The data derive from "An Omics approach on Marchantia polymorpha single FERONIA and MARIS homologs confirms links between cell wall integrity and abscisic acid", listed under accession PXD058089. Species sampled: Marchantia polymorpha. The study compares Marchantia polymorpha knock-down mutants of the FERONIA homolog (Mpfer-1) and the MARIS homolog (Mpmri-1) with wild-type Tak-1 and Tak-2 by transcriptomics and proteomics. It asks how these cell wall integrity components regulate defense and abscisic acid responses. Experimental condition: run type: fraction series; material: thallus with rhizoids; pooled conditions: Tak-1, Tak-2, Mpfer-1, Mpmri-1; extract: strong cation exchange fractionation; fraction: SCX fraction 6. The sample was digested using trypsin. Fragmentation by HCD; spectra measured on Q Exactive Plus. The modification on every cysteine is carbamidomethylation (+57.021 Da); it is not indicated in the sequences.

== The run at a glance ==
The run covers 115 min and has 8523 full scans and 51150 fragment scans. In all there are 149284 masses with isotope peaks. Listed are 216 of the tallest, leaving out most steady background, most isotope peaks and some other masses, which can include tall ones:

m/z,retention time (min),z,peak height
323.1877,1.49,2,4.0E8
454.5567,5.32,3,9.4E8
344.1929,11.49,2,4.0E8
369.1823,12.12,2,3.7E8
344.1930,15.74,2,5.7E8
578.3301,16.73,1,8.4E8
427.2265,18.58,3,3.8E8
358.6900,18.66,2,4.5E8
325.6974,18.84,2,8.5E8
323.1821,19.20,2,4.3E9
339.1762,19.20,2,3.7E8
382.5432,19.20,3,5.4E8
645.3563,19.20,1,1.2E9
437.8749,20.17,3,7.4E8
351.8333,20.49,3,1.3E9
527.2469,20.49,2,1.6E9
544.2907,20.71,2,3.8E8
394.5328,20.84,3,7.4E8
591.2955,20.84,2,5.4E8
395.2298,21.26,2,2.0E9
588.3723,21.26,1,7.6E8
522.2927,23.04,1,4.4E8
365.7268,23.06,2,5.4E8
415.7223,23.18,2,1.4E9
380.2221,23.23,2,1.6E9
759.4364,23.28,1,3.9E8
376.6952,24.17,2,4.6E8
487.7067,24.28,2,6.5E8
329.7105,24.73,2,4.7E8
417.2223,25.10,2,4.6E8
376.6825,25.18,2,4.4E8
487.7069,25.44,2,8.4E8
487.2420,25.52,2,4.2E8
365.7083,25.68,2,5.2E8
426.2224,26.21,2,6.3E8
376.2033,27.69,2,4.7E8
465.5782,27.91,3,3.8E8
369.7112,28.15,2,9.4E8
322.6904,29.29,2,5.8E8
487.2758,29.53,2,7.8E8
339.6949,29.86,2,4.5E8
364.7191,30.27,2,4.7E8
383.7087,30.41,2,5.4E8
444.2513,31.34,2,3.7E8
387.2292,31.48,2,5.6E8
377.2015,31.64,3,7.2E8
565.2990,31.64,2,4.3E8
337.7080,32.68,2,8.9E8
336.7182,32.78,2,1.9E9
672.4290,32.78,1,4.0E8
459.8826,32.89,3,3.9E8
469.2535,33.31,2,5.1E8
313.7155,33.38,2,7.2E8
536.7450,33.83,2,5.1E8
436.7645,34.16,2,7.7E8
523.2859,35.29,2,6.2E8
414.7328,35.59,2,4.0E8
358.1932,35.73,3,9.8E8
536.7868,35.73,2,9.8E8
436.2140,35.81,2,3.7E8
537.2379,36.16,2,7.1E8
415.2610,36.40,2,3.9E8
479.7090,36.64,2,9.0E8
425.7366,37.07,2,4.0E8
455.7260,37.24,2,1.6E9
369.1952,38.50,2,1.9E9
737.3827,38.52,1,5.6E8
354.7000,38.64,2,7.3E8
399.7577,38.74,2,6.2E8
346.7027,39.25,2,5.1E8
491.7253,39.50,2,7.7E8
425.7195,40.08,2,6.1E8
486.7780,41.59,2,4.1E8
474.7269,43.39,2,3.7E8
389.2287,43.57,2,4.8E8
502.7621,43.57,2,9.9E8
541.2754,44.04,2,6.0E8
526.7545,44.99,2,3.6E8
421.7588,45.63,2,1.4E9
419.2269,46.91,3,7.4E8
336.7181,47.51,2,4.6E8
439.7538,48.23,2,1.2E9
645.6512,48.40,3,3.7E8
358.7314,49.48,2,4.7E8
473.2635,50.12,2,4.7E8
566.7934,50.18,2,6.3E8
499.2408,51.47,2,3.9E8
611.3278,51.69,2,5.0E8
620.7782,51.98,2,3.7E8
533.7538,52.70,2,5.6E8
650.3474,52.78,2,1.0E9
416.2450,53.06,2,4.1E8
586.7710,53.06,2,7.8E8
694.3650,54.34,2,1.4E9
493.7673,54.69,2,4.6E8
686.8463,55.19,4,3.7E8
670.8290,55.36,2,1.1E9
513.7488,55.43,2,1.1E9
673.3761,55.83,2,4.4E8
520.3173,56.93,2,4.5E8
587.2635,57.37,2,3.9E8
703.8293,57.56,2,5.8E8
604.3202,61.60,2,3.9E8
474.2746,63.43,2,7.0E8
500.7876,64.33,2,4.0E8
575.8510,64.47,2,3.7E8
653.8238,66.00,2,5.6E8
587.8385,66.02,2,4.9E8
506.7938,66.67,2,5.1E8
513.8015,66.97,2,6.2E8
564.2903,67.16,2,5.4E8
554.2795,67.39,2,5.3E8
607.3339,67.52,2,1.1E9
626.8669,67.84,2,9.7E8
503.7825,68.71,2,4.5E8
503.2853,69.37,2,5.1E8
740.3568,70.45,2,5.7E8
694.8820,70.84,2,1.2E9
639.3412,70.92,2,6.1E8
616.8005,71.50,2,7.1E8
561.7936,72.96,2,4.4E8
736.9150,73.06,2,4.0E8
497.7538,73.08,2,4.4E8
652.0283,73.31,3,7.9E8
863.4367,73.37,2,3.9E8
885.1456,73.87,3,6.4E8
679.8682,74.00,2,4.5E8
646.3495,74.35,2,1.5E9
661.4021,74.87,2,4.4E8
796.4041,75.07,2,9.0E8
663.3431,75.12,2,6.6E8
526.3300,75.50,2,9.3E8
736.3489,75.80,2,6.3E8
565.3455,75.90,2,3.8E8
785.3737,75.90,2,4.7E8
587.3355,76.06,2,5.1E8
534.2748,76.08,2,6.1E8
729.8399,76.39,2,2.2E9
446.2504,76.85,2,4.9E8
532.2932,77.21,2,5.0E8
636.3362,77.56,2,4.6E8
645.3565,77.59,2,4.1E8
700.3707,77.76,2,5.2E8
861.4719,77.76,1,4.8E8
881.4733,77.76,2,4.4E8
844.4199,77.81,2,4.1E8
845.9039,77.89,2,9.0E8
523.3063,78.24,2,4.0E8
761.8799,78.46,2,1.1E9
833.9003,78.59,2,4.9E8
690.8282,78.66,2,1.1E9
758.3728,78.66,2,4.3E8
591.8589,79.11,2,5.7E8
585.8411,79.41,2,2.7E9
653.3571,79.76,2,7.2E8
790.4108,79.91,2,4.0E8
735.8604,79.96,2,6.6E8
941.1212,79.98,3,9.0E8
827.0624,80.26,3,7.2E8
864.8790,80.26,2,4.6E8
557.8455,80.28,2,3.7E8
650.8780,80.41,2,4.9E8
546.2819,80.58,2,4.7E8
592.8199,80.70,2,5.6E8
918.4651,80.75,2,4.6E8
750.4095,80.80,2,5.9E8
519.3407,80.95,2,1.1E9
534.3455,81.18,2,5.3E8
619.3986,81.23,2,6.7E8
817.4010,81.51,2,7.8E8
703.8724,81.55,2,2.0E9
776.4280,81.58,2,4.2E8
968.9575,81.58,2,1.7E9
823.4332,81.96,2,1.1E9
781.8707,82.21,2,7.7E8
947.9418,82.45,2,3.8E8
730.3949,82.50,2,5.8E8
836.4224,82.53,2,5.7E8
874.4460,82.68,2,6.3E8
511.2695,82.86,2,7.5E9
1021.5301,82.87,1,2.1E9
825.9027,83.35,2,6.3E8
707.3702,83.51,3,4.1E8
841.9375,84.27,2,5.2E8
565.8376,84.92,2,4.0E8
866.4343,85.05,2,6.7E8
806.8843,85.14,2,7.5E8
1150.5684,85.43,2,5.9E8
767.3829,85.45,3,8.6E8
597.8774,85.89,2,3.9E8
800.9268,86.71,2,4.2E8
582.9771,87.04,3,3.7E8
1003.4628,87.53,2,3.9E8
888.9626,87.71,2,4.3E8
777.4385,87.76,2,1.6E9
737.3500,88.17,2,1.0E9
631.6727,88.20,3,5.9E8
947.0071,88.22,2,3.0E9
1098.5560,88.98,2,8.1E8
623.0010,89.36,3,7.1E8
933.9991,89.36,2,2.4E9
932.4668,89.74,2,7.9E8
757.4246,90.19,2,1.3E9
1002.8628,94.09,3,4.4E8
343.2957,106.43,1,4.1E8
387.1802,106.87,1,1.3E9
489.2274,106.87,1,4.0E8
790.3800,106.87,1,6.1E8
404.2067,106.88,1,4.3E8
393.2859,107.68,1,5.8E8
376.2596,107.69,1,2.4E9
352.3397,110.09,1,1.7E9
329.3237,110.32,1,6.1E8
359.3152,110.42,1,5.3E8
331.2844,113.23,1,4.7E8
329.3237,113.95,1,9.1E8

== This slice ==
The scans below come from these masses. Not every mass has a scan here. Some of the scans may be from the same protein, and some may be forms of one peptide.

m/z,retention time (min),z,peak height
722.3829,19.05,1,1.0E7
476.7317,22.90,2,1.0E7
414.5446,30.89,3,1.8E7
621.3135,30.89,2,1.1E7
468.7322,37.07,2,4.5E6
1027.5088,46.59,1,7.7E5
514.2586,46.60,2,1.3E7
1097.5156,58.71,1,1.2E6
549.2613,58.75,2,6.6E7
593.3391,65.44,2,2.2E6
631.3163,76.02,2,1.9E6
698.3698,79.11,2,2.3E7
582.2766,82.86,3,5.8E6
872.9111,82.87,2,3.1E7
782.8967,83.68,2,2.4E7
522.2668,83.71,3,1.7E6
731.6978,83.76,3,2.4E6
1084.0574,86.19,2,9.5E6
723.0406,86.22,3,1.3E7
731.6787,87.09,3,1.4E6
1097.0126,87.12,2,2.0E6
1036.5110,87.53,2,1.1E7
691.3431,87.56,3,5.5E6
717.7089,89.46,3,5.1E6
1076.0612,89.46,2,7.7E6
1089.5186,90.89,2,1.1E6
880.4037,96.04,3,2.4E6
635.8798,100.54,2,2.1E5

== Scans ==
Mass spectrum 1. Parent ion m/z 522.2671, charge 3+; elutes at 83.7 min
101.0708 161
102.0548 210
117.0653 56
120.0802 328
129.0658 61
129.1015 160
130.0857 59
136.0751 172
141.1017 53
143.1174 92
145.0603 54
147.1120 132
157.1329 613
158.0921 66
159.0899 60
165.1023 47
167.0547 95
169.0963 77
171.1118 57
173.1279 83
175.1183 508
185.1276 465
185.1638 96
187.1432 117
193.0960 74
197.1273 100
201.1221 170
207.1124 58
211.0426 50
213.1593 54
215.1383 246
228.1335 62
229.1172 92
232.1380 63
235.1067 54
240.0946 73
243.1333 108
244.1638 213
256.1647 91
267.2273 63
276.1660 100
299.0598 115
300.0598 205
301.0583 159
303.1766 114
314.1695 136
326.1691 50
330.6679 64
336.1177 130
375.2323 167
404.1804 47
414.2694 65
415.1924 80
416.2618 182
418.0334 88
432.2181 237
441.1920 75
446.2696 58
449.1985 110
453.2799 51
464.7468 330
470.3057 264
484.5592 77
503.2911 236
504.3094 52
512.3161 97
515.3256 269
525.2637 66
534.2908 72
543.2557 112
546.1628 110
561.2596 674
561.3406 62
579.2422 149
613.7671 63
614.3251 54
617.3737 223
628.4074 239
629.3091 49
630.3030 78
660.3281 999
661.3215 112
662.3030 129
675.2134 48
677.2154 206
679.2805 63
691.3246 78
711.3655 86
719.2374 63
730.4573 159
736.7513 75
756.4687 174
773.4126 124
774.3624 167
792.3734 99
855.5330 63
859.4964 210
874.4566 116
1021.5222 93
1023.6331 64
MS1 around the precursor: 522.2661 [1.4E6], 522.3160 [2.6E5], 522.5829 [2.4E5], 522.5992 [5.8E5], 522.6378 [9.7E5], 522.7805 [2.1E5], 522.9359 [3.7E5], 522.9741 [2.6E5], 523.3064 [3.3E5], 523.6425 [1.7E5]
Likeliest peptide: LGYDLETIVEQER, probability 99%
Ion assignments: 101.0708 imm(Q), 102.0548 imm(E), 136.0751 imm(Y), 143.1174 a2+, 158.0921 y1-NH3+, 171.1118 b2+, 175.1183 y1+, 330.6679 y5++, 336.1177 internal GYD, 415.1924 y3-NH3+, 432.2181 y3+, 449.1985 b4+, 561.2596 y4+, 660.3281 y5+, 691.3246 b6+, 773.4126 y6+, 774.3624 b7-H2O+, 792.3734 b7+, 874.4566 y7+

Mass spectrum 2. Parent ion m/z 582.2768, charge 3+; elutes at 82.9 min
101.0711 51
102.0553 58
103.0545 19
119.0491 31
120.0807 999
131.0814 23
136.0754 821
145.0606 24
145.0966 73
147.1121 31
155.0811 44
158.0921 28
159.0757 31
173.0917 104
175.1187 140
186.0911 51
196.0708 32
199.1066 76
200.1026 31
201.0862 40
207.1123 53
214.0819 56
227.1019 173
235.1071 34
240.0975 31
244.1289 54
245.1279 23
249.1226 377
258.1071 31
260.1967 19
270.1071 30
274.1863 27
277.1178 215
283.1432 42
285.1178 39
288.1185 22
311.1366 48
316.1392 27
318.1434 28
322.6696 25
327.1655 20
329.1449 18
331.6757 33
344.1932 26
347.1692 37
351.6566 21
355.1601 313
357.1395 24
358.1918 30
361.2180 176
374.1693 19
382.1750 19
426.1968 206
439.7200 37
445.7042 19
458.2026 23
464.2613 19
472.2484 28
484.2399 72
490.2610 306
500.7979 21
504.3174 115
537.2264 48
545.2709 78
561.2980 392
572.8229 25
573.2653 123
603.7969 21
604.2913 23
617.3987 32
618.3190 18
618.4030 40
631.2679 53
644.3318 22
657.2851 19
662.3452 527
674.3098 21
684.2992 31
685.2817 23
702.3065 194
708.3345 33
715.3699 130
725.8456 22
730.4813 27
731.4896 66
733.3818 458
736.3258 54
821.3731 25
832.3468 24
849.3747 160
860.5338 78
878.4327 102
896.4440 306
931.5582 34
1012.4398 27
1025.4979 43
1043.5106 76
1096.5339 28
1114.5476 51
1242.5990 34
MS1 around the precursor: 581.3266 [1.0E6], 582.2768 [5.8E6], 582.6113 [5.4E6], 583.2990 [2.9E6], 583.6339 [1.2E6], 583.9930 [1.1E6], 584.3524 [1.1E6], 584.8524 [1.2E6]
Likeliest peptide: FEPEQAFYATAESVR, probability 99%
Ion assignments: 101.0711 imm(Q), 102.0553 imm(E), 120.0807 imm(F), 136.0754 imm(Y), 145.0966 internal AT-CO, 155.0811 internal AT-H2O, 158.0921 y1-NH3+, 173.0917 internal AT, 175.1187 y1+, 199.1066 internal EP-CO, 200.1026 internal QA, 201.0862 internal AE, 207.1123 internal YA-CO, 227.1019 internal EP, 235.1071 internal YA, 240.0975 internal EQ-H2O, 244.1289 internal ATA, 249.1226 a2+, 258.1071 internal EQ, 270.1071 internal AES-H2O, 274.1863 y2+, 277.1178 b2+, 283.1432 internal FY-CO, 288.1185 internal AES, 311.1366 internal FY, 322.6696 y6-H2O++, 329.1449 internal EQA, 331.6757 y6++, 344.1932 y3-NH3+, 347.1692 internal QAF, 355.1601 internal PEQ, 358.1918 y7-H2O++, 361.2180 y3+, 374.1693 b3+, 382.1750 internal AFY, 426.1968 internal PEQA, 439.7200 y8-H2O++, 472.2484 y4-H2O+, 490.2610 y4+, 561.2980 y5+, 573.2653 internal PEQAF, 631.2679 b5+, 644.3318 y6-H2O+, 662.3452 y6+, 674.3098 a6+, 684.2992 b6-H2O+, 685.2817 b6-NH3+, 702.3065 b6+, 715.3699 y7-H2O+, 725.8456 y13-H2O++, 733.3818 y7+, 736.3258 internal PEQAFY, 832.3468 b7-NH3+, 849.3747 b7+, 878.4327 y8-H2O+, 896.4440 y8+, 1012.4398 b8+, 1025.4979 y9-H2O+, 1043.5106 y9+, 1096.5339 y10-H2O+, 1114.5476 y10+, 1242.5990 y11+

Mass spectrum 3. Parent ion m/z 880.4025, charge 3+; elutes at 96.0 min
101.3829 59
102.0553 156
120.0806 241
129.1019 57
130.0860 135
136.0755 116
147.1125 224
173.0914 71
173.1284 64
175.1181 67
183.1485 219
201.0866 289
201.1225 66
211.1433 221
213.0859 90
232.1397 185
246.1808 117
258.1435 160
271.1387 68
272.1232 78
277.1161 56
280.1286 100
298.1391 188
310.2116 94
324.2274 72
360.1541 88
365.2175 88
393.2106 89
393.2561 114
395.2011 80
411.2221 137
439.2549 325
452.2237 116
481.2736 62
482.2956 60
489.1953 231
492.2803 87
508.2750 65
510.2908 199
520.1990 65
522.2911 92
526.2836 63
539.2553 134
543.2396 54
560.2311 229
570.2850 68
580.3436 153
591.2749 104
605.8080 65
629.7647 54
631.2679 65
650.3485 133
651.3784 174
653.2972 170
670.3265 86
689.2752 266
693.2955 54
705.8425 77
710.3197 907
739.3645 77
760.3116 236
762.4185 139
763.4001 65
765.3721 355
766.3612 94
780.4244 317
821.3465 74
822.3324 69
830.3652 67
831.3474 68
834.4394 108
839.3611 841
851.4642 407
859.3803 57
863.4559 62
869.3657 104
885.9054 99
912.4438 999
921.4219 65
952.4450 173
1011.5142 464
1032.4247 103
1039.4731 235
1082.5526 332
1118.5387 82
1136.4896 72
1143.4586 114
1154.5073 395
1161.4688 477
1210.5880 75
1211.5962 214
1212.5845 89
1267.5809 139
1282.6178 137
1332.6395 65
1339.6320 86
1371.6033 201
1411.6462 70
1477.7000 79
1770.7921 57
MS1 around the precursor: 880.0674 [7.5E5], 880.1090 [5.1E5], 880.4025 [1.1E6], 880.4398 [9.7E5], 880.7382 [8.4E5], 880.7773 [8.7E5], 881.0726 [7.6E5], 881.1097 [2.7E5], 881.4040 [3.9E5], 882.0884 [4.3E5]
Likeliest peptide: TGVFGEYDYEPLLDSLEGNSGYGR picked at isotope +1, probability 99%
Ion assignments: 102.0553 imm(E), 120.0806 imm(F), 136.0755 imm(Y), 175.1181 y1+, 232.1397 y2+, 258.1435 b3+, 324.2274 internal PLL, 395.2011 y3+, 439.2549 internal PLLD, 452.2237 y4+, 526.2836 internal PLLDS, 539.2553 y5+, 591.2749 b6+, 653.2972 y6+, 693.2955 y7-NH3+, 710.3197 y7+, 739.3645 y14++, 821.3465 y8-H2O+, 822.3324 y8-NH3+, 839.3611 y8+, 869.3657 b8+, 952.4450 y9+, 1032.4247 b9+, 1039.4731 y10+, 1136.4896 y11-H2O+, 1143.4586 b10-H2O+, 1154.5073 y11+, 1161.4688 b10+, 1267.5809 y12+, 1371.6033 b12+

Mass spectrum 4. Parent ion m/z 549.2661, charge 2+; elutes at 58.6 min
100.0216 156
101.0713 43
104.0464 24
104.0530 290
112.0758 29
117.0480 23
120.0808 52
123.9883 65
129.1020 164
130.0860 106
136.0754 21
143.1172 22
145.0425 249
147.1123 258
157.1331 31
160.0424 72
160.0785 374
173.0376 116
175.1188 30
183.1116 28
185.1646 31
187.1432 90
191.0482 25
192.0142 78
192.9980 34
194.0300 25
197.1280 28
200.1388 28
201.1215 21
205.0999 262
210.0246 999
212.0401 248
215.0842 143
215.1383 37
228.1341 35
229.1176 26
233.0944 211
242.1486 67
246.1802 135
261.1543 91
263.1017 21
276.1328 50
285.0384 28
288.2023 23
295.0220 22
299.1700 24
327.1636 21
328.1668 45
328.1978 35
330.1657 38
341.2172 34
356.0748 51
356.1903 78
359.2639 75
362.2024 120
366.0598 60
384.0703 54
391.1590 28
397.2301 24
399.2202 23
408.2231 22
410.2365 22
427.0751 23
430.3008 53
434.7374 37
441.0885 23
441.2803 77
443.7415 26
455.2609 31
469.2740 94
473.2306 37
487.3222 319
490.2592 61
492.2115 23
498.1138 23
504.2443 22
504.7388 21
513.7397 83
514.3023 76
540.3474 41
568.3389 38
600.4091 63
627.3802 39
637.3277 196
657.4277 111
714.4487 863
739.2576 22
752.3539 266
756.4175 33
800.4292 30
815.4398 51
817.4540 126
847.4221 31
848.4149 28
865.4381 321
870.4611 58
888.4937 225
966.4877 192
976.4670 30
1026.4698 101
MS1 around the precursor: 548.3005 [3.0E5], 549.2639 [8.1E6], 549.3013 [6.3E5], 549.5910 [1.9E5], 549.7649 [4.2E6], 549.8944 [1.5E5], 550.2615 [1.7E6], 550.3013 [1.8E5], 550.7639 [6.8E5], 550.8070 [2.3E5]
Likeliest peptide: MTLDFQTNK, probability 99%
Ion assignments: 101.0713 imm(Q), 104.0530 imm(M), 120.0808 imm(F), 129.1020 y1-H2O+, 130.0860 y1-NH3+, 147.1123 y1+, 205.0999 a2+, 215.0842 b2-H2O+, 233.0944 b2+, 261.1543 y2+, 328.1668 b3-H2O+, 330.1657 internal TLD, 362.2024 y3+, 391.1590 internal DFQ, 473.2306 y4-NH3+, 490.2592 y4+, 504.2443 internal LDFQ, 637.3277 y5+, 752.3539 y6+, 847.4221 y7-H2O+, 848.4149 y7-NH3+, 865.4381 y7+, 966.4877 y8+

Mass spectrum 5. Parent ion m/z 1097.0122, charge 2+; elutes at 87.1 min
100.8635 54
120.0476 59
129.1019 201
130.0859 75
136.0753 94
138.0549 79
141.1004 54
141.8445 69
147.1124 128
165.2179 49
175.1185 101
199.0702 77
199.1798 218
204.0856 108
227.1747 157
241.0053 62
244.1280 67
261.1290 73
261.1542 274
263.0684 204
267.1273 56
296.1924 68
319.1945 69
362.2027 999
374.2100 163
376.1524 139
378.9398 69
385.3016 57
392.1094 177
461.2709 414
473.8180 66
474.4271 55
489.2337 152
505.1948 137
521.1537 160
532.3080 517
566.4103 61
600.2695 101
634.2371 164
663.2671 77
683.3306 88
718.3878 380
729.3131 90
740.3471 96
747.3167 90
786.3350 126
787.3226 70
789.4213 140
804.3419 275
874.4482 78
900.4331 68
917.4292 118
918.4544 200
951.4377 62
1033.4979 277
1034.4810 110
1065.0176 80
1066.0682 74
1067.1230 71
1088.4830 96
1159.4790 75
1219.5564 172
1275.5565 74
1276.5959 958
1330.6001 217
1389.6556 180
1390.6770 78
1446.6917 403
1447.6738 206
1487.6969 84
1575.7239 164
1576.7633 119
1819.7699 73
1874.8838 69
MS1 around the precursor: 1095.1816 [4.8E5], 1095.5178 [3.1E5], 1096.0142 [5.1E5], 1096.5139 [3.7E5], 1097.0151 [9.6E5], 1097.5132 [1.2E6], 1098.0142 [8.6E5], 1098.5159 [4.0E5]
Likeliest peptide: ILM(+15.99)DEEGLGWDEAWAVTNK, probability 99%
Ion assignments: 129.1019 y1-H2O+, 130.0859 y1-NH3+, 147.1124 y1+, 199.1798 a2+, 227.1747 b2+, 244.1280 y2-NH3+, 261.1542 y2+, 263.0684 internal M(+15.99)D, 362.2027 y3+, 374.2100 b3+, 376.1524 internal LM(+15.99)D, 392.1094 internal M(+15.99)DE, 461.2709 y4+, 489.2337 b4+, 505.1948 internal LM(+15.99)DE, 521.1537 internal M(+15.99)DEE, 532.3080 y5+, 600.2695 b5-H2O+, 718.3878 y6+, 729.3131 b6-H2O+, 740.3471 b7-CH4SO+, 747.3167 b6+, 786.3350 b7-H2O+, 789.4213 y7+, 804.3419 b7+, 917.4292 b8+, 918.4544 y8+, 1033.4979 y9+, 1088.4830 prec-NH3++, 1219.5564 y10+, 1275.5565 b11+, 1276.5959 y11+, 1389.6556 y12+, 1446.6917 y13+, 1575.7239 y14+

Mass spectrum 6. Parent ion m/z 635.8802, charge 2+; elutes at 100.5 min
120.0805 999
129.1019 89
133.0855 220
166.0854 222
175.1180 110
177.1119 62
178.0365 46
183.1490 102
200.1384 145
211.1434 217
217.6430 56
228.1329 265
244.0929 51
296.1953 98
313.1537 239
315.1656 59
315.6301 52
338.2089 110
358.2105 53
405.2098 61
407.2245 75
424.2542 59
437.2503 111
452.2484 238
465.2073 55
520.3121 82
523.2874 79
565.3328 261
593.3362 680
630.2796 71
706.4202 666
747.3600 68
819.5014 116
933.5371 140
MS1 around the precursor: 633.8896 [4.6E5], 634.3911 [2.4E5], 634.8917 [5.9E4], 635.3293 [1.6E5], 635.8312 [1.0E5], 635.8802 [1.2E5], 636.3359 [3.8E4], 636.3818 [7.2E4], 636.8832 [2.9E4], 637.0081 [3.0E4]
Likeliest peptide: (-17.03)-QLLNILGVVYR, probability 99%
Ion assignments: 175.1180 y1+, 200.1384 internal LN-CO, 228.1329 internal LN, 338.2089 b3+, 424.2542 a4+, 437.2503 y3+, 452.2484 b4+, 565.3328 b5+, 593.3362 y5+, 706.4202 y6+, 819.5014 y7+, 933.5371 y8+

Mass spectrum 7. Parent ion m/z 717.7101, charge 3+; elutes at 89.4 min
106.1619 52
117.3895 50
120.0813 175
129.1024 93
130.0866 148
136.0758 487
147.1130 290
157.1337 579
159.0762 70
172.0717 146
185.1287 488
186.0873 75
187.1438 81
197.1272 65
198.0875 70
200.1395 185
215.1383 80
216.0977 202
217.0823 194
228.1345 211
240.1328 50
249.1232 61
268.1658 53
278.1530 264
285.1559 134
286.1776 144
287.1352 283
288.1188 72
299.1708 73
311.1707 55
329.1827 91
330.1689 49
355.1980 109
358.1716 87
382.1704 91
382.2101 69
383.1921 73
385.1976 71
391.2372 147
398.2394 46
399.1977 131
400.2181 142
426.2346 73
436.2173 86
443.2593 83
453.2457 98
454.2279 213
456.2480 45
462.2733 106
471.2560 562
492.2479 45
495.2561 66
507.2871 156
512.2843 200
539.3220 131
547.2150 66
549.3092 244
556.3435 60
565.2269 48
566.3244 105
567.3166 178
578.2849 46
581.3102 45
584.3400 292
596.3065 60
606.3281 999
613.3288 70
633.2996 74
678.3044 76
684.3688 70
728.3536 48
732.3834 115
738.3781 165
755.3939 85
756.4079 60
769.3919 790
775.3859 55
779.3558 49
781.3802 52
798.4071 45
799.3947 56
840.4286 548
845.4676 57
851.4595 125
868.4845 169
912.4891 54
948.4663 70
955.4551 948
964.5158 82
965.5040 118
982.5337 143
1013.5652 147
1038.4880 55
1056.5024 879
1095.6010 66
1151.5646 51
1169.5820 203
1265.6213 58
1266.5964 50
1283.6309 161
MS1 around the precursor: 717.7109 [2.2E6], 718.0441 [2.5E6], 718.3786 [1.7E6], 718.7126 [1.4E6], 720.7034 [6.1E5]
Likeliest peptide: ALTNAIGNLNLTDAYGSALMK, probability 99%
Ion assignments: 129.1024 y1-H2O+, 130.0866 y1-NH3+, 136.0758 imm(Y), 147.1130 y1+, 157.1337 a2+, 159.0762 internal SA, 172.0717 internal GN, 185.1287 b2+, 186.0873 internal NA, 187.1438 internal LT-CO, 197.1272 internal LT-H2O, 198.0875 internal TN-H2O, 200.1395 internal NL-CO, 215.1383 internal LT, 216.0977 internal TN, 217.0823 internal TD, 228.1345 internal NL, 268.1658 b3-H2O+, 278.1530 y2+, 285.1559 internal IGN, 286.1776 b3+, 287.1352 internal TNA, 288.1188 internal TDA, 299.1708 internal NAI, 311.1707 internal LTN-H2O, 329.1827 internal LTN, 382.2101 b4-H2O+, 383.1921 b4-NH3+, 385.1976 y7++, 391.2372 y3+, 398.2394 internal IGNL, 399.1977 internal GNLN, 400.2181 b4+, 443.2593 a5+, 453.2457 b5-H2O+, 454.2279 b5-NH3+, 462.2733 y4+, 471.2560 b5+, 549.3092 y5+, 556.3435 a6+, 566.3244 b6-H2O+, 567.3166 b6-NH3+, 584.3400 b6+, 606.3281 y6+, 738.3781 b8-NH3+, 769.3919 y7+, 775.3859 y15-H2O++, 840.4286 y8+, 851.4595 b9-NH3+, 868.4845 b9+, 955.4551 y9+, 964.5158 b10-H2O+, 965.5040 b10-NH3+, 982.5337 b10+, 1038.4880 y10-H2O+, 1056.5024 y10+, 1151.5646 y11-H2O+, 1169.5820 y11+, 1265.6213 y12-H2O+, 1266.5964 y12-NH3+, 1283.6309 y12+

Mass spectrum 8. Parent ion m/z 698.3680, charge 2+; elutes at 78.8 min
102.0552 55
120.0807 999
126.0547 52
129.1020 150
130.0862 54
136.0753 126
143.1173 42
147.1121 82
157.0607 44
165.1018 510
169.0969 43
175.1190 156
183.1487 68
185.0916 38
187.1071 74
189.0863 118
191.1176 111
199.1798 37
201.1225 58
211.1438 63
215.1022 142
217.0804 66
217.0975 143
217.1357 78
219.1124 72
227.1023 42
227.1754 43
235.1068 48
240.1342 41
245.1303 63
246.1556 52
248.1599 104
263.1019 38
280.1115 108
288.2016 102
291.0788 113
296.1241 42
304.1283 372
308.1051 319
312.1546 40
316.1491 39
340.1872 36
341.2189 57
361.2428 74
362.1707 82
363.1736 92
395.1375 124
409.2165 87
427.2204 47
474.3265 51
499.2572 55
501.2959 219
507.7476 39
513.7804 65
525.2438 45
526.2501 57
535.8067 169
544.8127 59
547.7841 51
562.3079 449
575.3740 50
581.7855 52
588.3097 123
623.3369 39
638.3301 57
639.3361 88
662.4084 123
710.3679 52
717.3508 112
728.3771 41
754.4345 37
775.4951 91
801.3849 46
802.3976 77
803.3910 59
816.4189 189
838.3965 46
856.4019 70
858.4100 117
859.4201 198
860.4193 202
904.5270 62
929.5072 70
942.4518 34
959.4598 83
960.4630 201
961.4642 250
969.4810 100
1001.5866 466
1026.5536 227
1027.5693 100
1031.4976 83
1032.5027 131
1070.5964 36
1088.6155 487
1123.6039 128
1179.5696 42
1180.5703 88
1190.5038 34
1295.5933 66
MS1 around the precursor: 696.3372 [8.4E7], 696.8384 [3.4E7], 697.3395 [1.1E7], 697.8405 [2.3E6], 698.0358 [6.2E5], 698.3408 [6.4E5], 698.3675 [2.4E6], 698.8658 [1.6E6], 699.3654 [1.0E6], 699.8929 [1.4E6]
Likeliest peptide: FCSPELSTIITK, probability 90%
Ion assignments: 102.0552 imm(E), 120.0807 imm(F), 129.1020 y1-H2O+, 130.0862 y1-NH3+, 147.1121 y1+, 248.1599 y2+, 280.1115 a2+, 308.1051 b2+, 340.1872 internal PEL, 361.2428 y3+, 395.1375 b3+, 427.2204 internal SPEL, 474.3265 y4+, 501.2959 y9++, 535.8067 y10-H2O++, 544.8127 y10++, 575.3740 y5+, 662.4084 y6+, 775.4951 y7+, 904.5270 y8+, 1001.5866 y9+, 1070.5964 y10-H2O+, 1088.6155 y10+

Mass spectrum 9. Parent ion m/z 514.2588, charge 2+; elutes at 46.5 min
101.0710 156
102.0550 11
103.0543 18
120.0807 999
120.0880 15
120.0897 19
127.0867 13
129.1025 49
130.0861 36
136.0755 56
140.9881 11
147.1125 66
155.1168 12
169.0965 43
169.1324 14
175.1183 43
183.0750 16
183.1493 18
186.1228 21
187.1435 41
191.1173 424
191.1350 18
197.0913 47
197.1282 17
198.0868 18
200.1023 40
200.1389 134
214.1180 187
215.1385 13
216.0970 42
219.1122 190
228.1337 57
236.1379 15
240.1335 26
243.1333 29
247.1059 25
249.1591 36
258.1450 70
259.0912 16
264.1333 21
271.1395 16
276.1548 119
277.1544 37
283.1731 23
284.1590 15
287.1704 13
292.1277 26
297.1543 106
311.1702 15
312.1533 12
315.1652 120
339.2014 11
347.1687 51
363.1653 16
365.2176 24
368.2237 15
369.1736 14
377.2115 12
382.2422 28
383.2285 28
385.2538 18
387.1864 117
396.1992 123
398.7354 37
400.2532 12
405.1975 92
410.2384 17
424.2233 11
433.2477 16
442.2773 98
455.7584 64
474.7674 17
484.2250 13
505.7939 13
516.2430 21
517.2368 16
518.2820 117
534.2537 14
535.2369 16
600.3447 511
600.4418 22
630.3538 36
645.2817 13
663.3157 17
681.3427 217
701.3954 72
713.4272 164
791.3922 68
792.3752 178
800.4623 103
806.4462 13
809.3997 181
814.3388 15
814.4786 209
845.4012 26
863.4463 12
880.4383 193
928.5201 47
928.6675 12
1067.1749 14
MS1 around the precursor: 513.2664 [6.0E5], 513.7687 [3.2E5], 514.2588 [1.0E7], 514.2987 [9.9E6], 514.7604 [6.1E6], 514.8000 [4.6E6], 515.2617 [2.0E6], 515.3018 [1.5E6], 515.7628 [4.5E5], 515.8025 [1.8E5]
Likeliest peptide: FAQYLEEK, probability 99%
Ion assignments: 101.0710 imm(Q), 102.0550 imm(E), 120.0807 imm(F), 129.1025 y1-H2O+, 130.0861 y1-NH3+, 136.0755 imm(Y), 147.1125 y1+, 191.1173 a2+, 200.1023 internal AQ, 215.1385 internal LE-CO, 219.1122 b2+, 243.1333 internal LE, 249.1591 internal YL-CO, 258.1450 y2-H2O+, 259.0912 internal EE, 264.1333 internal QY-CO, 276.1548 y2+, 277.1544 internal YL, 292.1277 internal QY, 347.1687 b3+, 363.1653 internal AQY, 387.1864 y3-H2O+, 396.1992 y6-H2O++, 405.1975 y3+, 518.2820 y4+, 534.2537 internal QYLE, 535.2369 internal YLEE, 681.3427 y5+, 791.3922 y6-H2O+, 792.3752 y6-NH3+, 809.3997 y6+, 880.4383 y7+

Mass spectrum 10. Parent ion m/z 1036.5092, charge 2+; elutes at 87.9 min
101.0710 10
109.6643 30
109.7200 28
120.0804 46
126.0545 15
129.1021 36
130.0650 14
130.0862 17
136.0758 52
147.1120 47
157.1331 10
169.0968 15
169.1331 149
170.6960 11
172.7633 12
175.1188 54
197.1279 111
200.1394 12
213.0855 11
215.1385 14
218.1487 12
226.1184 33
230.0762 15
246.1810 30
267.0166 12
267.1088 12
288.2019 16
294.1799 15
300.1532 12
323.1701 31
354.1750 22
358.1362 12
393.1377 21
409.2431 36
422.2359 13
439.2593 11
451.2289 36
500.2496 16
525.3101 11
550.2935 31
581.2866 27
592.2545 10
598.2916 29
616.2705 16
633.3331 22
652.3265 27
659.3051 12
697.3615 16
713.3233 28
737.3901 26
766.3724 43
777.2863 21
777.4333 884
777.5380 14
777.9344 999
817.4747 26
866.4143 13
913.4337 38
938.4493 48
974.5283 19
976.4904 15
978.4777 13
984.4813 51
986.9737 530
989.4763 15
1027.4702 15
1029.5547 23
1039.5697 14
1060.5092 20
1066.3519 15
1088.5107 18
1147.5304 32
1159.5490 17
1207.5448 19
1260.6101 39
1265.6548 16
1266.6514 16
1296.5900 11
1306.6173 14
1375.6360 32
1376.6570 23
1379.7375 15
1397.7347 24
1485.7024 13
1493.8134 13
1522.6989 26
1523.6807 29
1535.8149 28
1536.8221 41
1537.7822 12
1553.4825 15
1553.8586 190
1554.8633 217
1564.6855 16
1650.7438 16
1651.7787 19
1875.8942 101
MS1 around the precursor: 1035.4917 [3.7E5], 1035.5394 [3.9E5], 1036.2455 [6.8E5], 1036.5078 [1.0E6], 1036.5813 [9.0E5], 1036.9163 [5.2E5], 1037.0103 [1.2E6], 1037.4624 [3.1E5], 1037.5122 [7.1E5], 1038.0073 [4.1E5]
Likeliest peptide: VPPQQFDLYAFNAGDYVK, probability 99%
Ion assignments: 101.0710 imm(Q), 120.0804 imm(F), 129.1021 y1-H2O+, 130.0862 y1-NH3+, 136.0758 imm(Y), 147.1120 y1+, 169.1331 a2+, 197.1279 b2+, 246.1810 y2+, 294.1799 b3+, 323.1701 internal PPQ, 354.1750 internal PQQ, 358.1362 internal NAGD, 409.2431 y3+, 422.2359 b4+, 451.2289 internal PPQQ, 550.2935 b5+, 581.2866 y5+, 598.2916 internal PPQQF, 616.2705 internal PQQFD, 652.3265 y6+, 697.3615 b6+, 713.3233 internal PPQQFD, 766.3724 y7+, 913.4337 y8+, 938.4493 y16++, 978.4777 y17-NH3++, 984.4813 y9+, 986.9737 y17++, 1147.5304 y10+, 1159.5490 b10+, 1260.6101 y11+, 1306.6173 b11+, 1375.6360 y12+, 1522.6989 y13+, 1650.7438 y14+, 1875.8942 y16+

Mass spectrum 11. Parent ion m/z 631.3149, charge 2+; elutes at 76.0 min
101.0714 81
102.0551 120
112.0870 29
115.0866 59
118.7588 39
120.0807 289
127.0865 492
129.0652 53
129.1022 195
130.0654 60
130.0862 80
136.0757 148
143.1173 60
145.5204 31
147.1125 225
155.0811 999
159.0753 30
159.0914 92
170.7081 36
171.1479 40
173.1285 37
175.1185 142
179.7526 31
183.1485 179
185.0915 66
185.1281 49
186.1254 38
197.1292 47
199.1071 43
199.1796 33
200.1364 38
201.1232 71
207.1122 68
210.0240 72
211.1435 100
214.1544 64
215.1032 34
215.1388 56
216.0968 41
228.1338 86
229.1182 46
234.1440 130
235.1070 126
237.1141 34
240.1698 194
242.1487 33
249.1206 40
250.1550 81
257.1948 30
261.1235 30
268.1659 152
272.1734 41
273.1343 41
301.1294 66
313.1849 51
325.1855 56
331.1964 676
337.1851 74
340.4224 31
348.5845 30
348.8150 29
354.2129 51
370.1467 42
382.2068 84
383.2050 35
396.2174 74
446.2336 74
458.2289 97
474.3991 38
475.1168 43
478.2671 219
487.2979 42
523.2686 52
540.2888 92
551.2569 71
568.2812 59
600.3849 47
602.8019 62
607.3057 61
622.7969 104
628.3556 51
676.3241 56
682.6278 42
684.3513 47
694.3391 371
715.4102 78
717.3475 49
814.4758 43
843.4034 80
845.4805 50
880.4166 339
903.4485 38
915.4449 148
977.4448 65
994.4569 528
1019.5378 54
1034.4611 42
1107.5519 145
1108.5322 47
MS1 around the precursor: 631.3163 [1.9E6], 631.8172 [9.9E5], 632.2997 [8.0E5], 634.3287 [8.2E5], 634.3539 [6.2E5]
Likeliest peptide: GPINWSEFPSK, probability 99%
Ion assignments: 102.0551 imm(E), 120.0807 imm(F), 127.0865 a2+, 129.1022 y1-H2O+, 130.0862 y1-NH3+, 147.1125 y1+, 155.0811 b2+, 159.0914 imm(W), 183.1485 internal PI-CO, 185.0915 internal PS, 211.1435 internal PI, 228.1338 internal IN, 234.1440 y2+, 240.1698 a3+, 250.1550 b3-H2O+, 268.1659 b3+, 273.1343 internal NW-CO, 301.1294 internal NW, 313.1849 y3-H2O+, 325.1855 internal PIN, 331.1964 y3+, 354.2129 a4+, 382.2068 b4+, 478.2671 y4+, 540.2888 a5+, 551.2569 b5-NH3+, 568.2812 b5+, 602.8019 y10++, 607.3057 y5+, 622.7969 prec-NH3++, 676.3241 y6-H2O+, 694.3391 y6+, 880.4166 y7+, 994.4569 y8+, 1107.5519 y9+

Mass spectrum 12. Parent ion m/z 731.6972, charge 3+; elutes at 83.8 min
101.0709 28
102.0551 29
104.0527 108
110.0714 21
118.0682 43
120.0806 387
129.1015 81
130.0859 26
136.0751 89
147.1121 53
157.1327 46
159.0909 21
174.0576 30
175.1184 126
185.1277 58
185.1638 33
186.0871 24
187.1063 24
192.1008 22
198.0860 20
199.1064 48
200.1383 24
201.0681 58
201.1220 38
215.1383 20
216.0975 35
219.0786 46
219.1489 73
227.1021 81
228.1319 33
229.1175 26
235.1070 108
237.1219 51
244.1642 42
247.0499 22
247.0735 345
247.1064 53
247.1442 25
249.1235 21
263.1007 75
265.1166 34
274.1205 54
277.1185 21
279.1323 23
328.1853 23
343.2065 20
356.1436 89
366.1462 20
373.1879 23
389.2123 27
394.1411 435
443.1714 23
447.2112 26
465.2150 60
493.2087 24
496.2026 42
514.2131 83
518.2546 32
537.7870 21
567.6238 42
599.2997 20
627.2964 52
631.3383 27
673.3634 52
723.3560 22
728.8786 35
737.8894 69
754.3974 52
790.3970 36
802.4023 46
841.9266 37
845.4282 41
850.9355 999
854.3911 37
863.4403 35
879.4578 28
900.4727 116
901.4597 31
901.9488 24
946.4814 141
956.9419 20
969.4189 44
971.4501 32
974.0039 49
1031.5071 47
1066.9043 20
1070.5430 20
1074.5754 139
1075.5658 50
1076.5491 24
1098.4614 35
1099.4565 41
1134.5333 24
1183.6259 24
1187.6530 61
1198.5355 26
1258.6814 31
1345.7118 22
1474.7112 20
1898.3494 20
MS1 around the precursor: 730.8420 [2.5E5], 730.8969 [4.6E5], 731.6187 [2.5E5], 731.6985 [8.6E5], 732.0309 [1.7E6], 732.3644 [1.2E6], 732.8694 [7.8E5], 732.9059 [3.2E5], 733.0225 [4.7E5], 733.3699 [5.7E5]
Likeliest peptide: MDFVPEESAIKTDVIEVDR, probability 99%
Ion assignments: 102.0551 imm(E), 104.0527 imm(M), 120.0806 imm(F), 157.1327 internal AI-CO, 175.1184 y1+, 185.1277 internal AI, 199.1064 internal PE-CO, 201.1220 internal EV-CO, 219.0786 a2+, 219.1489 internal FV-CO, 227.1021 internal PE, 229.1175 internal EV, 235.1070 internal DF-CO, 247.0735 b2+, 247.1442 internal FV, 263.1007 internal DF, 328.1853 internal DVI, 356.1436 internal PEE, 366.1462 a3+, 389.2123 y3+, 394.1411 b3+, 443.1714 internal PEES, 465.2150 a4+, 493.2087 b4+, 514.2131 internal PEESA, 518.2546 y4+, 537.7870 y9++, 627.2964 internal PEESAI, 631.3383 y5+, 673.3634 y12++, 728.8786 y13-H2O++, 737.8894 y13++, 802.4023 y14++, 841.9266 y15-H2O++, 845.4282 y7+, 850.9355 y15++, 900.4727 y16++, 946.4814 y8+, 974.0039 y17++, 1031.5071 y18++, 1074.5754 y9+, 1187.6530 y10+, 1258.6814 y11+, 1345.7118 y12+

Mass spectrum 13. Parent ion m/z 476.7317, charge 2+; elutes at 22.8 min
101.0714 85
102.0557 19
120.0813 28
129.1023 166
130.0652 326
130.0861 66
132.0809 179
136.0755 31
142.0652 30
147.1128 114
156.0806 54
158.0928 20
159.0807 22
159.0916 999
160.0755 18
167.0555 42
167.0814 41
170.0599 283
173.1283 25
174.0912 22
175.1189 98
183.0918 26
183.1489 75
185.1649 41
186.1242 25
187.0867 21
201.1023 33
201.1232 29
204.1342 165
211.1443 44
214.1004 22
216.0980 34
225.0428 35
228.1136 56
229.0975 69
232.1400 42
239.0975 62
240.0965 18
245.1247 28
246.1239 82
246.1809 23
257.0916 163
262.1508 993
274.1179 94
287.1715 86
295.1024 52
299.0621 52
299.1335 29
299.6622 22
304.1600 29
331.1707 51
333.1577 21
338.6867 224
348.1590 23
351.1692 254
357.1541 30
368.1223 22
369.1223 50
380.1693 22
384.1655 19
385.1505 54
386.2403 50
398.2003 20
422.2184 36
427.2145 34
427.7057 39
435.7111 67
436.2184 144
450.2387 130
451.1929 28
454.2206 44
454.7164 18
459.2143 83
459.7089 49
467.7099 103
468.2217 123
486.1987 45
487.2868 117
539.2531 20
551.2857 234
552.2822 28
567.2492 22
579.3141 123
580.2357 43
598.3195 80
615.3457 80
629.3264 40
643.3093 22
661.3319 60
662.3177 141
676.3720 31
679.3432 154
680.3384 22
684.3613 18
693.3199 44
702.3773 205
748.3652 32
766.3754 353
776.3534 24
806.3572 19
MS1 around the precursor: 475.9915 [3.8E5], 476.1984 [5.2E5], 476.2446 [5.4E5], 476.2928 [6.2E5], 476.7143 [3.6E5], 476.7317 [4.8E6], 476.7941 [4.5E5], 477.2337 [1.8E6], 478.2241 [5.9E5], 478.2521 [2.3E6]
Likeliest peptide: WSQTVM(+15.99)GK, probability 99%
Ion assignments: 101.0714 imm(Q), 129.1023 y1-H2O+, 130.0861 y1-NH3+, 147.1128 y1+, 159.0916 imm(W), 186.1242 y2-H2O+, 204.1342 y2+, 246.1239 a2+, 274.1179 b2+, 287.1715 y3-CH4SO+, 331.1707 y6-H2O++, 333.1577 y3-H2O+, 348.1590 internal TVM(+15.99), 351.1692 y3+, 384.1655 b3-H2O+, 385.1505 b3-NH3+, 386.2403 y4-CH4SO+, 450.2387 y4+, 468.2217 prec-NH3++, 486.1987 b4-NH3+, 487.2868 y5-CH4SO+, 551.2857 y5+, 615.3457 y6-CH4SO+, 661.3319 y6-H2O+, 662.3177 y6-NH3+, 679.3432 y6+, 702.3773 y7-CH4SO+, 748.3652 y7-H2O+, 766.3754 y7+, 806.3572 b7+

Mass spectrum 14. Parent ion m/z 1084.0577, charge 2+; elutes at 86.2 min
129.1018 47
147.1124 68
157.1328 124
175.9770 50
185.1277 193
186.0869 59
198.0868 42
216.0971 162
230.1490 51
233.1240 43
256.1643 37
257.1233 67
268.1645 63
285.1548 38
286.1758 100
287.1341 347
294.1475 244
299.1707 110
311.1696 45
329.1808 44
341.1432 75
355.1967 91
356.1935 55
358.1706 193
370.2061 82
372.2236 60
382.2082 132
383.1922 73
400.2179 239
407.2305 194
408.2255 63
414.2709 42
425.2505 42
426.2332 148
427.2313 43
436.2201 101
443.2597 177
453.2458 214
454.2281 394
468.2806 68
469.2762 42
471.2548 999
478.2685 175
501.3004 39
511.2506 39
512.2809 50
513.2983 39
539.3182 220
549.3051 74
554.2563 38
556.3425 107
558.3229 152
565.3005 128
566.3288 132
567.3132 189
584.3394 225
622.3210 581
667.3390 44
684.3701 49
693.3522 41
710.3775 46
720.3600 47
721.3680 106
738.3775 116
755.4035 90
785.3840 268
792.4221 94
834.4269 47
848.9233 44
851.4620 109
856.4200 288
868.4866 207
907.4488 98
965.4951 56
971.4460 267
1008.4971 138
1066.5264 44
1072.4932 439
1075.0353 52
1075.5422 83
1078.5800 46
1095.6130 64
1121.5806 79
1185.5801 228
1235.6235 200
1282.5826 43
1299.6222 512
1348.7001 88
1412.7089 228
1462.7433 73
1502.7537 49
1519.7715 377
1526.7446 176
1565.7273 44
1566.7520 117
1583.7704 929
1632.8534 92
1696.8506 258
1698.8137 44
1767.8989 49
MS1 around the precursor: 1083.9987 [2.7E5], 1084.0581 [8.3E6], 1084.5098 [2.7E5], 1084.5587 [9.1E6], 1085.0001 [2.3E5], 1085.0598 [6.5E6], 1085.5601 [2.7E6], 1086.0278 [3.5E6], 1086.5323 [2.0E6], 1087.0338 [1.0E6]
Relative to scan 7, this peptide measures about 15.99 Da heavier. Shared peaks include that scan's b2+, b3+, b4+, b5+, b6+, b9+ and y1+. Moved by the same mass: that scan's y2+ to 294.1475, y3+ to 407.2305, y4+ to 478.2685, y5+ to 565.3005, y6+ to 622.3210.
Likeliest peptide: ALTNAIGNLNLTDAYGSALM(+15.99)K, probability 99%
Ion assignments: 129.1018 y1-H2O+, 147.1124 y1+, 157.1328 a2+, 185.1277 b2+, 186.0869 internal NA, 198.0868 internal TN-H2O, 216.0971 internal TN, 230.1490 y2-CH4SO+, 268.1645 b3-H2O+, 285.1548 internal IGN, 286.1758 b3+, 287.1341 internal TNA, 294.1475 y2+, 299.1707 internal NAI, 311.1696 internal LTN-H2O, 329.1808 internal LTN, 356.1935 internal NAIG, 372.2236 a4+, 382.2082 b4-H2O+, 383.1922 b4-NH3+, 400.2179 b4+, 407.2305 y3+, 414.2709 y4-CH4SO+, 443.2597 a5+, 453.2458 b5-H2O+, 454.2281 b5-NH3+, 471.2548 b5+, 478.2685 y4+, 501.3004 y5-CH4SO+, 556.3425 a6+, 558.3229 y6-CH4SO+, 565.3005 y5+, 566.3288 b6-H2O+, 567.3132 b6-NH3+, 584.3394 b6+, 622.3210 y6+, 738.3775 b8-NH3+, 755.4035 b8+, 785.3840 y7+, 792.4221 y8-CH4SO+, 848.9233 y16++, 851.4620 b9-NH3+, 856.4200 y8+, 868.4866 b9+, 907.4488 y9-CH4SO+, 965.4951 b10-NH3+, 971.4460 y9+, 1008.4971 y10-CH4SO+, 1072.4932 y10+, 1075.5422 prec-NH3++, 1078.5800 b11-NH3+, 1095.6130 b11+, 1121.5806 y11-CH4SO+, 1185.5801 y11+, 1235.6235 y12-CH4SO+, 1299.6222 y12+, 1348.7001 y13-CH4SO+, 1412.7089 y13+, 1462.7433 y14-CH4SO+, 1519.7715 y15-CH4SO+, 1526.7446 y14+, 1566.7520 y15-NH3+, 1583.7704 y15+, 1632.8534 y16-CH4SO+, 1696.8506 y16+, 1767.8989 y17+

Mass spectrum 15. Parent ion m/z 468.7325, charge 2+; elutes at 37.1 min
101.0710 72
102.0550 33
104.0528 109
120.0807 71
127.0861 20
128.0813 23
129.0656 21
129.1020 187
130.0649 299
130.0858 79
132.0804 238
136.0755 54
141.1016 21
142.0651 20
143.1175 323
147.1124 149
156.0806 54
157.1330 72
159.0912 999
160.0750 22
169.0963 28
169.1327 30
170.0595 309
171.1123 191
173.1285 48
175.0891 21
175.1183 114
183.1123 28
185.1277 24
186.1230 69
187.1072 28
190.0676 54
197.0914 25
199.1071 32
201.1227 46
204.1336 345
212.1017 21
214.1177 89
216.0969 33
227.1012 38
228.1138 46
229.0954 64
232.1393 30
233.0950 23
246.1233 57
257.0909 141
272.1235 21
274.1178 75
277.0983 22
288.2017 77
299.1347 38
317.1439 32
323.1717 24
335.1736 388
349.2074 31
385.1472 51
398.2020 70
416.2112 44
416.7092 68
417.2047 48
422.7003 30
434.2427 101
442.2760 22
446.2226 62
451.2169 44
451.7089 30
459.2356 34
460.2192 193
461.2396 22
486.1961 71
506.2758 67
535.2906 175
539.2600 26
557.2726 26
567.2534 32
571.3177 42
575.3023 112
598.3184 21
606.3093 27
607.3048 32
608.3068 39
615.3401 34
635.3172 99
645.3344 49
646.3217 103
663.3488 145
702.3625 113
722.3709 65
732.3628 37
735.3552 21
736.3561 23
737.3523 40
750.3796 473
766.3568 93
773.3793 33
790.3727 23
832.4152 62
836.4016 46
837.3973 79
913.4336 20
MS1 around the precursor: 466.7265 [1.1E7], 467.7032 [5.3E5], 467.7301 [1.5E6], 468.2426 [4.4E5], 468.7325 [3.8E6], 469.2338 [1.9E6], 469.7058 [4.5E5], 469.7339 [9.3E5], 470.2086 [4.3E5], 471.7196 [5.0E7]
Compared with scan 13, the neutral mass is about 16.00 Da lighter. The peaks in common include that scan's b2+, y1+ and y2+. Shifted by that mass: that scan's y3+ to 335.1736, y4+ to 434.2427, y5+ to 535.2906, y6+ to 663.3488, y7+ to 750.3796.
Likeliest peptide: WSQTVMGK, probability 99%
Ion assignments: 101.0710 imm(Q), 104.0528 imm(M), 129.1020 y1-H2O+, 130.0858 y1-NH3+, 147.1124 y1+, 159.0912 imm(W), 173.1285 internal TV-CO, 183.1123 internal TV-H2O, 186.1230 y2-H2O+, 187.1072 y2-NH3+, 201.1227 internal TV, 204.1336 y2+, 216.0969 internal SQ, 246.1233 a2+, 274.1178 b2+, 299.1347 internal SQT-H2O, 317.1439 internal SQT, 323.1717 y6-H2O++, 335.1736 y3+, 385.1472 b3-NH3+, 416.2112 internal SQTV, 434.2427 y4+, 460.2192 prec-NH3++, 486.1961 b4-NH3+, 535.2906 y5+, 645.3344 y6-H2O+, 646.3217 y6-NH3+, 663.3488 y6+, 732.3628 y7-H2O+, 750.3796 y7+

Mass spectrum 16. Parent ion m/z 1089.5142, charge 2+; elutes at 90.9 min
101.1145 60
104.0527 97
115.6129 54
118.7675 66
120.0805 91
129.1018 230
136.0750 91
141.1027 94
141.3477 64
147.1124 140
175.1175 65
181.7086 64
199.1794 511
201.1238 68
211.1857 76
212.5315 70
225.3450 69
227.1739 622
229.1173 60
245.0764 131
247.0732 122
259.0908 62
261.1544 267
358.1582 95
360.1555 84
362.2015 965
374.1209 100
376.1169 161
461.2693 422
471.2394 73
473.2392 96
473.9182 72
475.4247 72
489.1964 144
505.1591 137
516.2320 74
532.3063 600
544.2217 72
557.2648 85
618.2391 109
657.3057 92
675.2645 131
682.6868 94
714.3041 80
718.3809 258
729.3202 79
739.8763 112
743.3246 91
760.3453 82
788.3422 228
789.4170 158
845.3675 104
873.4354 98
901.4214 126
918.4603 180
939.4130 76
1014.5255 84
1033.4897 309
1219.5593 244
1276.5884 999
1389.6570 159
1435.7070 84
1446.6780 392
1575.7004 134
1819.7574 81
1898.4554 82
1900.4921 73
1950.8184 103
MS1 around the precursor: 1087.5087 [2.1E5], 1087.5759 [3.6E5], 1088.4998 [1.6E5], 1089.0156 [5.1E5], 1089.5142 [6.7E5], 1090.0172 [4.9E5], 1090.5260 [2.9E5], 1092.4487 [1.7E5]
Likeliest peptide: ILMDEEGLGWDEAWAVTNK picked at isotope +1, probability 99%
Ion assignments: 104.0527 imm(M), 129.1018 y1-H2O+, 147.1124 y1+, 199.1794 a2+, 201.1238 internal VT, 227.1739 b2+, 245.0764 internal DE, 247.0732 internal MD, 259.0908 internal EE, 261.1544 y2+, 360.1555 internal LMD, 362.2015 y3+, 376.1169 internal MDE, 461.2693 y4+, 473.2392 b4+, 489.1964 internal LMDE, 505.1591 internal MDEE, 532.3063 y5+, 718.3809 y6+, 760.3453 a7+, 788.3422 b7+, 789.4170 y7+, 873.4354 a8+, 901.4214 b8+, 918.4603 y8+, 1033.4897 y9+, 1219.5593 y10+, 1276.5884 y11+, 1389.6570 y12+, 1446.6780 y13+, 1950.8184 y17+

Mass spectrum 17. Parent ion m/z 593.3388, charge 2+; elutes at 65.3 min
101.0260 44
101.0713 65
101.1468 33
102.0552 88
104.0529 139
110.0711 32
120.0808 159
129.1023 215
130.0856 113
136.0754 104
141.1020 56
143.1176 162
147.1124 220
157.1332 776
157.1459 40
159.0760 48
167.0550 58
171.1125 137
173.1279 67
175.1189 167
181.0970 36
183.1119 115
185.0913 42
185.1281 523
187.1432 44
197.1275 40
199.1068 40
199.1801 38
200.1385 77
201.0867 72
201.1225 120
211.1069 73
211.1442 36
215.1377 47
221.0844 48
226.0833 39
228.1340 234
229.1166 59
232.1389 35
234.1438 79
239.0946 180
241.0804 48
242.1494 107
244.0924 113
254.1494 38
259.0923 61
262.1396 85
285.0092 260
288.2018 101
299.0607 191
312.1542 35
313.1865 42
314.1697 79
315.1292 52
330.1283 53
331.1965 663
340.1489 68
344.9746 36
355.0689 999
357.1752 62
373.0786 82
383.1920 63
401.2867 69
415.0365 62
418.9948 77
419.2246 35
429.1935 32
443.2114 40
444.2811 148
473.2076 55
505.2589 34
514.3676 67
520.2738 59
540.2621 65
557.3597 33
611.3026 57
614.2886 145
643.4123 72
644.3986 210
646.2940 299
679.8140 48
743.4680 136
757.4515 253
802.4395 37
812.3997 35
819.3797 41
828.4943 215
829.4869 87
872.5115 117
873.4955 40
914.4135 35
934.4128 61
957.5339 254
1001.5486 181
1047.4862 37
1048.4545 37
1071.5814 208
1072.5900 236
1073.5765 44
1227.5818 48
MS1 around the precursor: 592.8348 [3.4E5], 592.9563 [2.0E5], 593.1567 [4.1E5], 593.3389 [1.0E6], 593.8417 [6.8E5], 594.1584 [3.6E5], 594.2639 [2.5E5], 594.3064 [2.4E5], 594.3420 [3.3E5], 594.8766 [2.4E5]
Likeliest peptide: IAEEVSIIPSK, probability 99%
Ion assignments: 102.0552 imm(E), 129.1023 y1-H2O+, 130.0856 y1-NH3+, 147.1124 y1+, 157.1332 a2+, 185.1281 b2+, 234.1438 y2+, 313.1865 y3-H2O+, 314.1697 b3+, 330.1283 internal AEE, 331.1965 y3+, 429.1935 internal AEEV, 443.2114 b4+, 444.2811 y4+, 557.3597 y5+, 611.3026 b6-H2O+, 644.3986 y6+, 743.4680 y7+, 872.5115 y8+, 1001.5486 y9+, 1072.5900 y10+

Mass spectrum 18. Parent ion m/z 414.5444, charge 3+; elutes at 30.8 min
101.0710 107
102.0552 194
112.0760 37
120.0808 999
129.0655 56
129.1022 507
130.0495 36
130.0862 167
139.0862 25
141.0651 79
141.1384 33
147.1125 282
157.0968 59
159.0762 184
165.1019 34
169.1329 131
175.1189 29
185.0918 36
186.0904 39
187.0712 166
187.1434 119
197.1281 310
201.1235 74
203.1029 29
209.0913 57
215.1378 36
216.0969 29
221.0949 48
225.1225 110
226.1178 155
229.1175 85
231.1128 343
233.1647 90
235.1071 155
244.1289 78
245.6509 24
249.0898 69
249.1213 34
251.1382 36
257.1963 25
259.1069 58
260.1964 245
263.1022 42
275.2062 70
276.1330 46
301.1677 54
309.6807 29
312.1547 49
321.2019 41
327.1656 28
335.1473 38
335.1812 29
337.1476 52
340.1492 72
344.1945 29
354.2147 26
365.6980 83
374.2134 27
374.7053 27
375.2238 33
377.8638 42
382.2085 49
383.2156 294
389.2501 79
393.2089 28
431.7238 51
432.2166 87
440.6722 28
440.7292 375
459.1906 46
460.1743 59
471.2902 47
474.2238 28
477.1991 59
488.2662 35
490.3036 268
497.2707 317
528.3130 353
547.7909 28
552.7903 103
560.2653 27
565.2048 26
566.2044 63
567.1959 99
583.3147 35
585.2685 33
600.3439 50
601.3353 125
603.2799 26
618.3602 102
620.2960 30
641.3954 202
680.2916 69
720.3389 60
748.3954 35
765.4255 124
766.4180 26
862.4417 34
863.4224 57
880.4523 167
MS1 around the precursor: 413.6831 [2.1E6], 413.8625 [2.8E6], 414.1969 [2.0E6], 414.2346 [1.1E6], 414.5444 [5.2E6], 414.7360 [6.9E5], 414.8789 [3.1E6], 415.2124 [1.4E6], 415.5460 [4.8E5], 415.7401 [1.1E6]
Likeliest peptide: M(+15.99)TLDFQTNKK, probability 99%
Ion assignments: 101.0710 imm(Q), 120.0808 imm(F), 129.1022 y1-H2O+, 130.0862 y1-NH3+, 147.1125 y1+, 185.0918 b2-CH4SO+, 187.1434 internal TL-CO, 197.1281 internal TL-H2O, 201.1235 internal LD-CO, 215.1378 internal TL, 216.0969 internal TN, 221.0949 a2+, 229.1175 internal LD, 235.1071 internal DF-CO, 245.6509 y4++, 249.0898 b2+, 257.1963 y2-H2O+, 263.1022 internal DF, 275.2062 y2+, 276.1330 internal FQ, 301.1677 y5-NH3++, 309.6807 y5++, 344.1945 internal TNK, 374.2134 y6-H2O++, 374.7053 y6-NH3++, 383.2156 y6++, 389.2501 y3+, 393.2089 prec-CH4SO+++, 431.7238 y7-H2O++, 432.2166 y7-NH3++, 440.7292 y7++, 459.1906 b4-H2O+, 477.1991 b4+, 488.2662 y8-H2O++, 490.3036 y4+, 497.2707 y8++, 547.7909 y9++, 600.3439 y5-H2O+, 601.3353 y5-NH3+, 618.3602 y5+, 748.3954 y6-NH3+, 765.4255 y6+, 862.4417 y7-H2O+, 863.4224 y7-NH3+, 880.4523 y7+

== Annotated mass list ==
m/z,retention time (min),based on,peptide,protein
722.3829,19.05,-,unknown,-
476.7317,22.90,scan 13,WSQTVM(+15.99)GK,"Alpha-1,4 glucan phosphorylase (A0A176W7D3)"
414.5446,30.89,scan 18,M(+15.99)TLDFQTNKK,40S ribosomal protein S17 (A0A176WPF4)
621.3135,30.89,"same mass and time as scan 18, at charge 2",M(+15.99)TLDFQTNKK,40S ribosomal protein S17 (A0A176WPF4)
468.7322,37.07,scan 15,WSQTVMGK,"Alpha-1,4 glucan phosphorylase (A0A176W7D3)"
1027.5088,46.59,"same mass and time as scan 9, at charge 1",FAQYLEEK,"Alpha-1,4 glucan phosphorylase (A0A176W7D3)"
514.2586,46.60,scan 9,FAQYLEEK,"Alpha-1,4 glucan phosphorylase (A0A176W7D3)"
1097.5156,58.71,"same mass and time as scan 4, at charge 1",MTLDFQTNK,40S ribosomal protein S17 (A0A176WPF4)
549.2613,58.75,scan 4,MTLDFQTNK,40S ribosomal protein S17 (A0A176WPF4)
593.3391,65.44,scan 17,IAEEVSIIPSK,40S ribosomal protein S17 (A0A176WPF4)
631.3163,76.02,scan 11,GPINWSEFPSK,"Alpha-1,4 glucan phosphorylase (A0A176W7D3)"
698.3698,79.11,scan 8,FCSPELSTIITK,"Alpha-1,4 glucan phosphorylase (A0A176W7D3)"
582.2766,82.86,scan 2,FEPEQAFYATAESVR,"Alpha-1,4 glucan phosphorylase (A0A176W7D3)"
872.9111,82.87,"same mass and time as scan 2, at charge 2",FEPEQAFYATAESVR,"Alpha-1,4 glucan phosphorylase (A0A176W7D3)"
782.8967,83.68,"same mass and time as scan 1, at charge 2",LGYDLETIVEQER,"Alpha-1,4 glucan phosphorylase (A0A176W7D3)"
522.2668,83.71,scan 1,LGYDLETIVEQER,"Alpha-1,4 glucan phosphorylase (A0A176W7D3)"
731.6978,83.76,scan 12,MDFVPEESAIKTDVIEVDR,40S ribosomal protein S17 (A0A176WPF4)
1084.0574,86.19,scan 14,ALTNAIGNLNLTDAYGSALM(+15.99)K,"Alpha-1,4 glucan phosphorylase (A0A176W7D3)"
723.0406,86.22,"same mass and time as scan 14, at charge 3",ALTNAIGNLNLTDAYGSALM(+15.99)K,"Alpha-1,4 glucan phosphorylase (A0A176W7D3)"
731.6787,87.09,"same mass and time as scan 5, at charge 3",ILM(+15.99)DEEGLGWDEAWAVTNK,"Alpha-1,4 glucan phosphorylase (A0A176W7D3)"
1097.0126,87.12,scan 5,ILM(+15.99)DEEGLGWDEAWAVTNK,"Alpha-1,4 glucan phosphorylase (A0A176W7D3)"
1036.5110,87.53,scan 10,VPPQQFDLYAFNAGDYVK,"Alpha-1,4 glucan phosphorylase (A0A176W7D3)"
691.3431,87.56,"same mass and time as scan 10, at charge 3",VPPQQFDLYAFNAGDYVK,"Alpha-1,4 glucan phosphorylase (A0A176W7D3)"
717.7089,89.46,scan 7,ALTNAIGNLNLTDAYGSALMK,"Alpha-1,4 glucan phosphorylase (A0A176W7D3)"
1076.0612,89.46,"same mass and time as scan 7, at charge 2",ALTNAIGNLNLTDAYGSALMK,"Alpha-1,4 glucan phosphorylase (A0A176W7D3)"
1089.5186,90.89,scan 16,ILMDEEGLGWDEAWAVTNK picked at isotope +1,"Alpha-1,4 glucan phosphorylase (A0A176W7D3)"
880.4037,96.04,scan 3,TGVFGEYDYEPLLDSLEGNSGYGR picked at isotope +1,"Alpha-1,4 glucan phosphorylase (A0A176W7D3)"
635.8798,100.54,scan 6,(-17.03)-QLLNILGVVYR,"Alpha-1,4 glucan phosphorylase (A0A176W7D3)"

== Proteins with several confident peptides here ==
- Scans 1, 2, 3, 5, 6, 7, 8, 9, 10, 11, 13, 14, 15 and 16: 11 peptides of Alpha-1,4 glucan phosphorylase (AXG93_1335s1250, A0A176W7D3). These scans cover residues 57-71, 105-138, 260-277, 332-342, 362-380, 397-404, 505-516, 557-564, 588-598 and 760-783 of its 849 residues.
- Scans 4, 12, 17 and 18: 4 peptides of 40S ribosomal protein S17 (AXG93_700s1060, A0A176WPF4). These scans cover residues 24-44 and 82-100 of its 148 residues.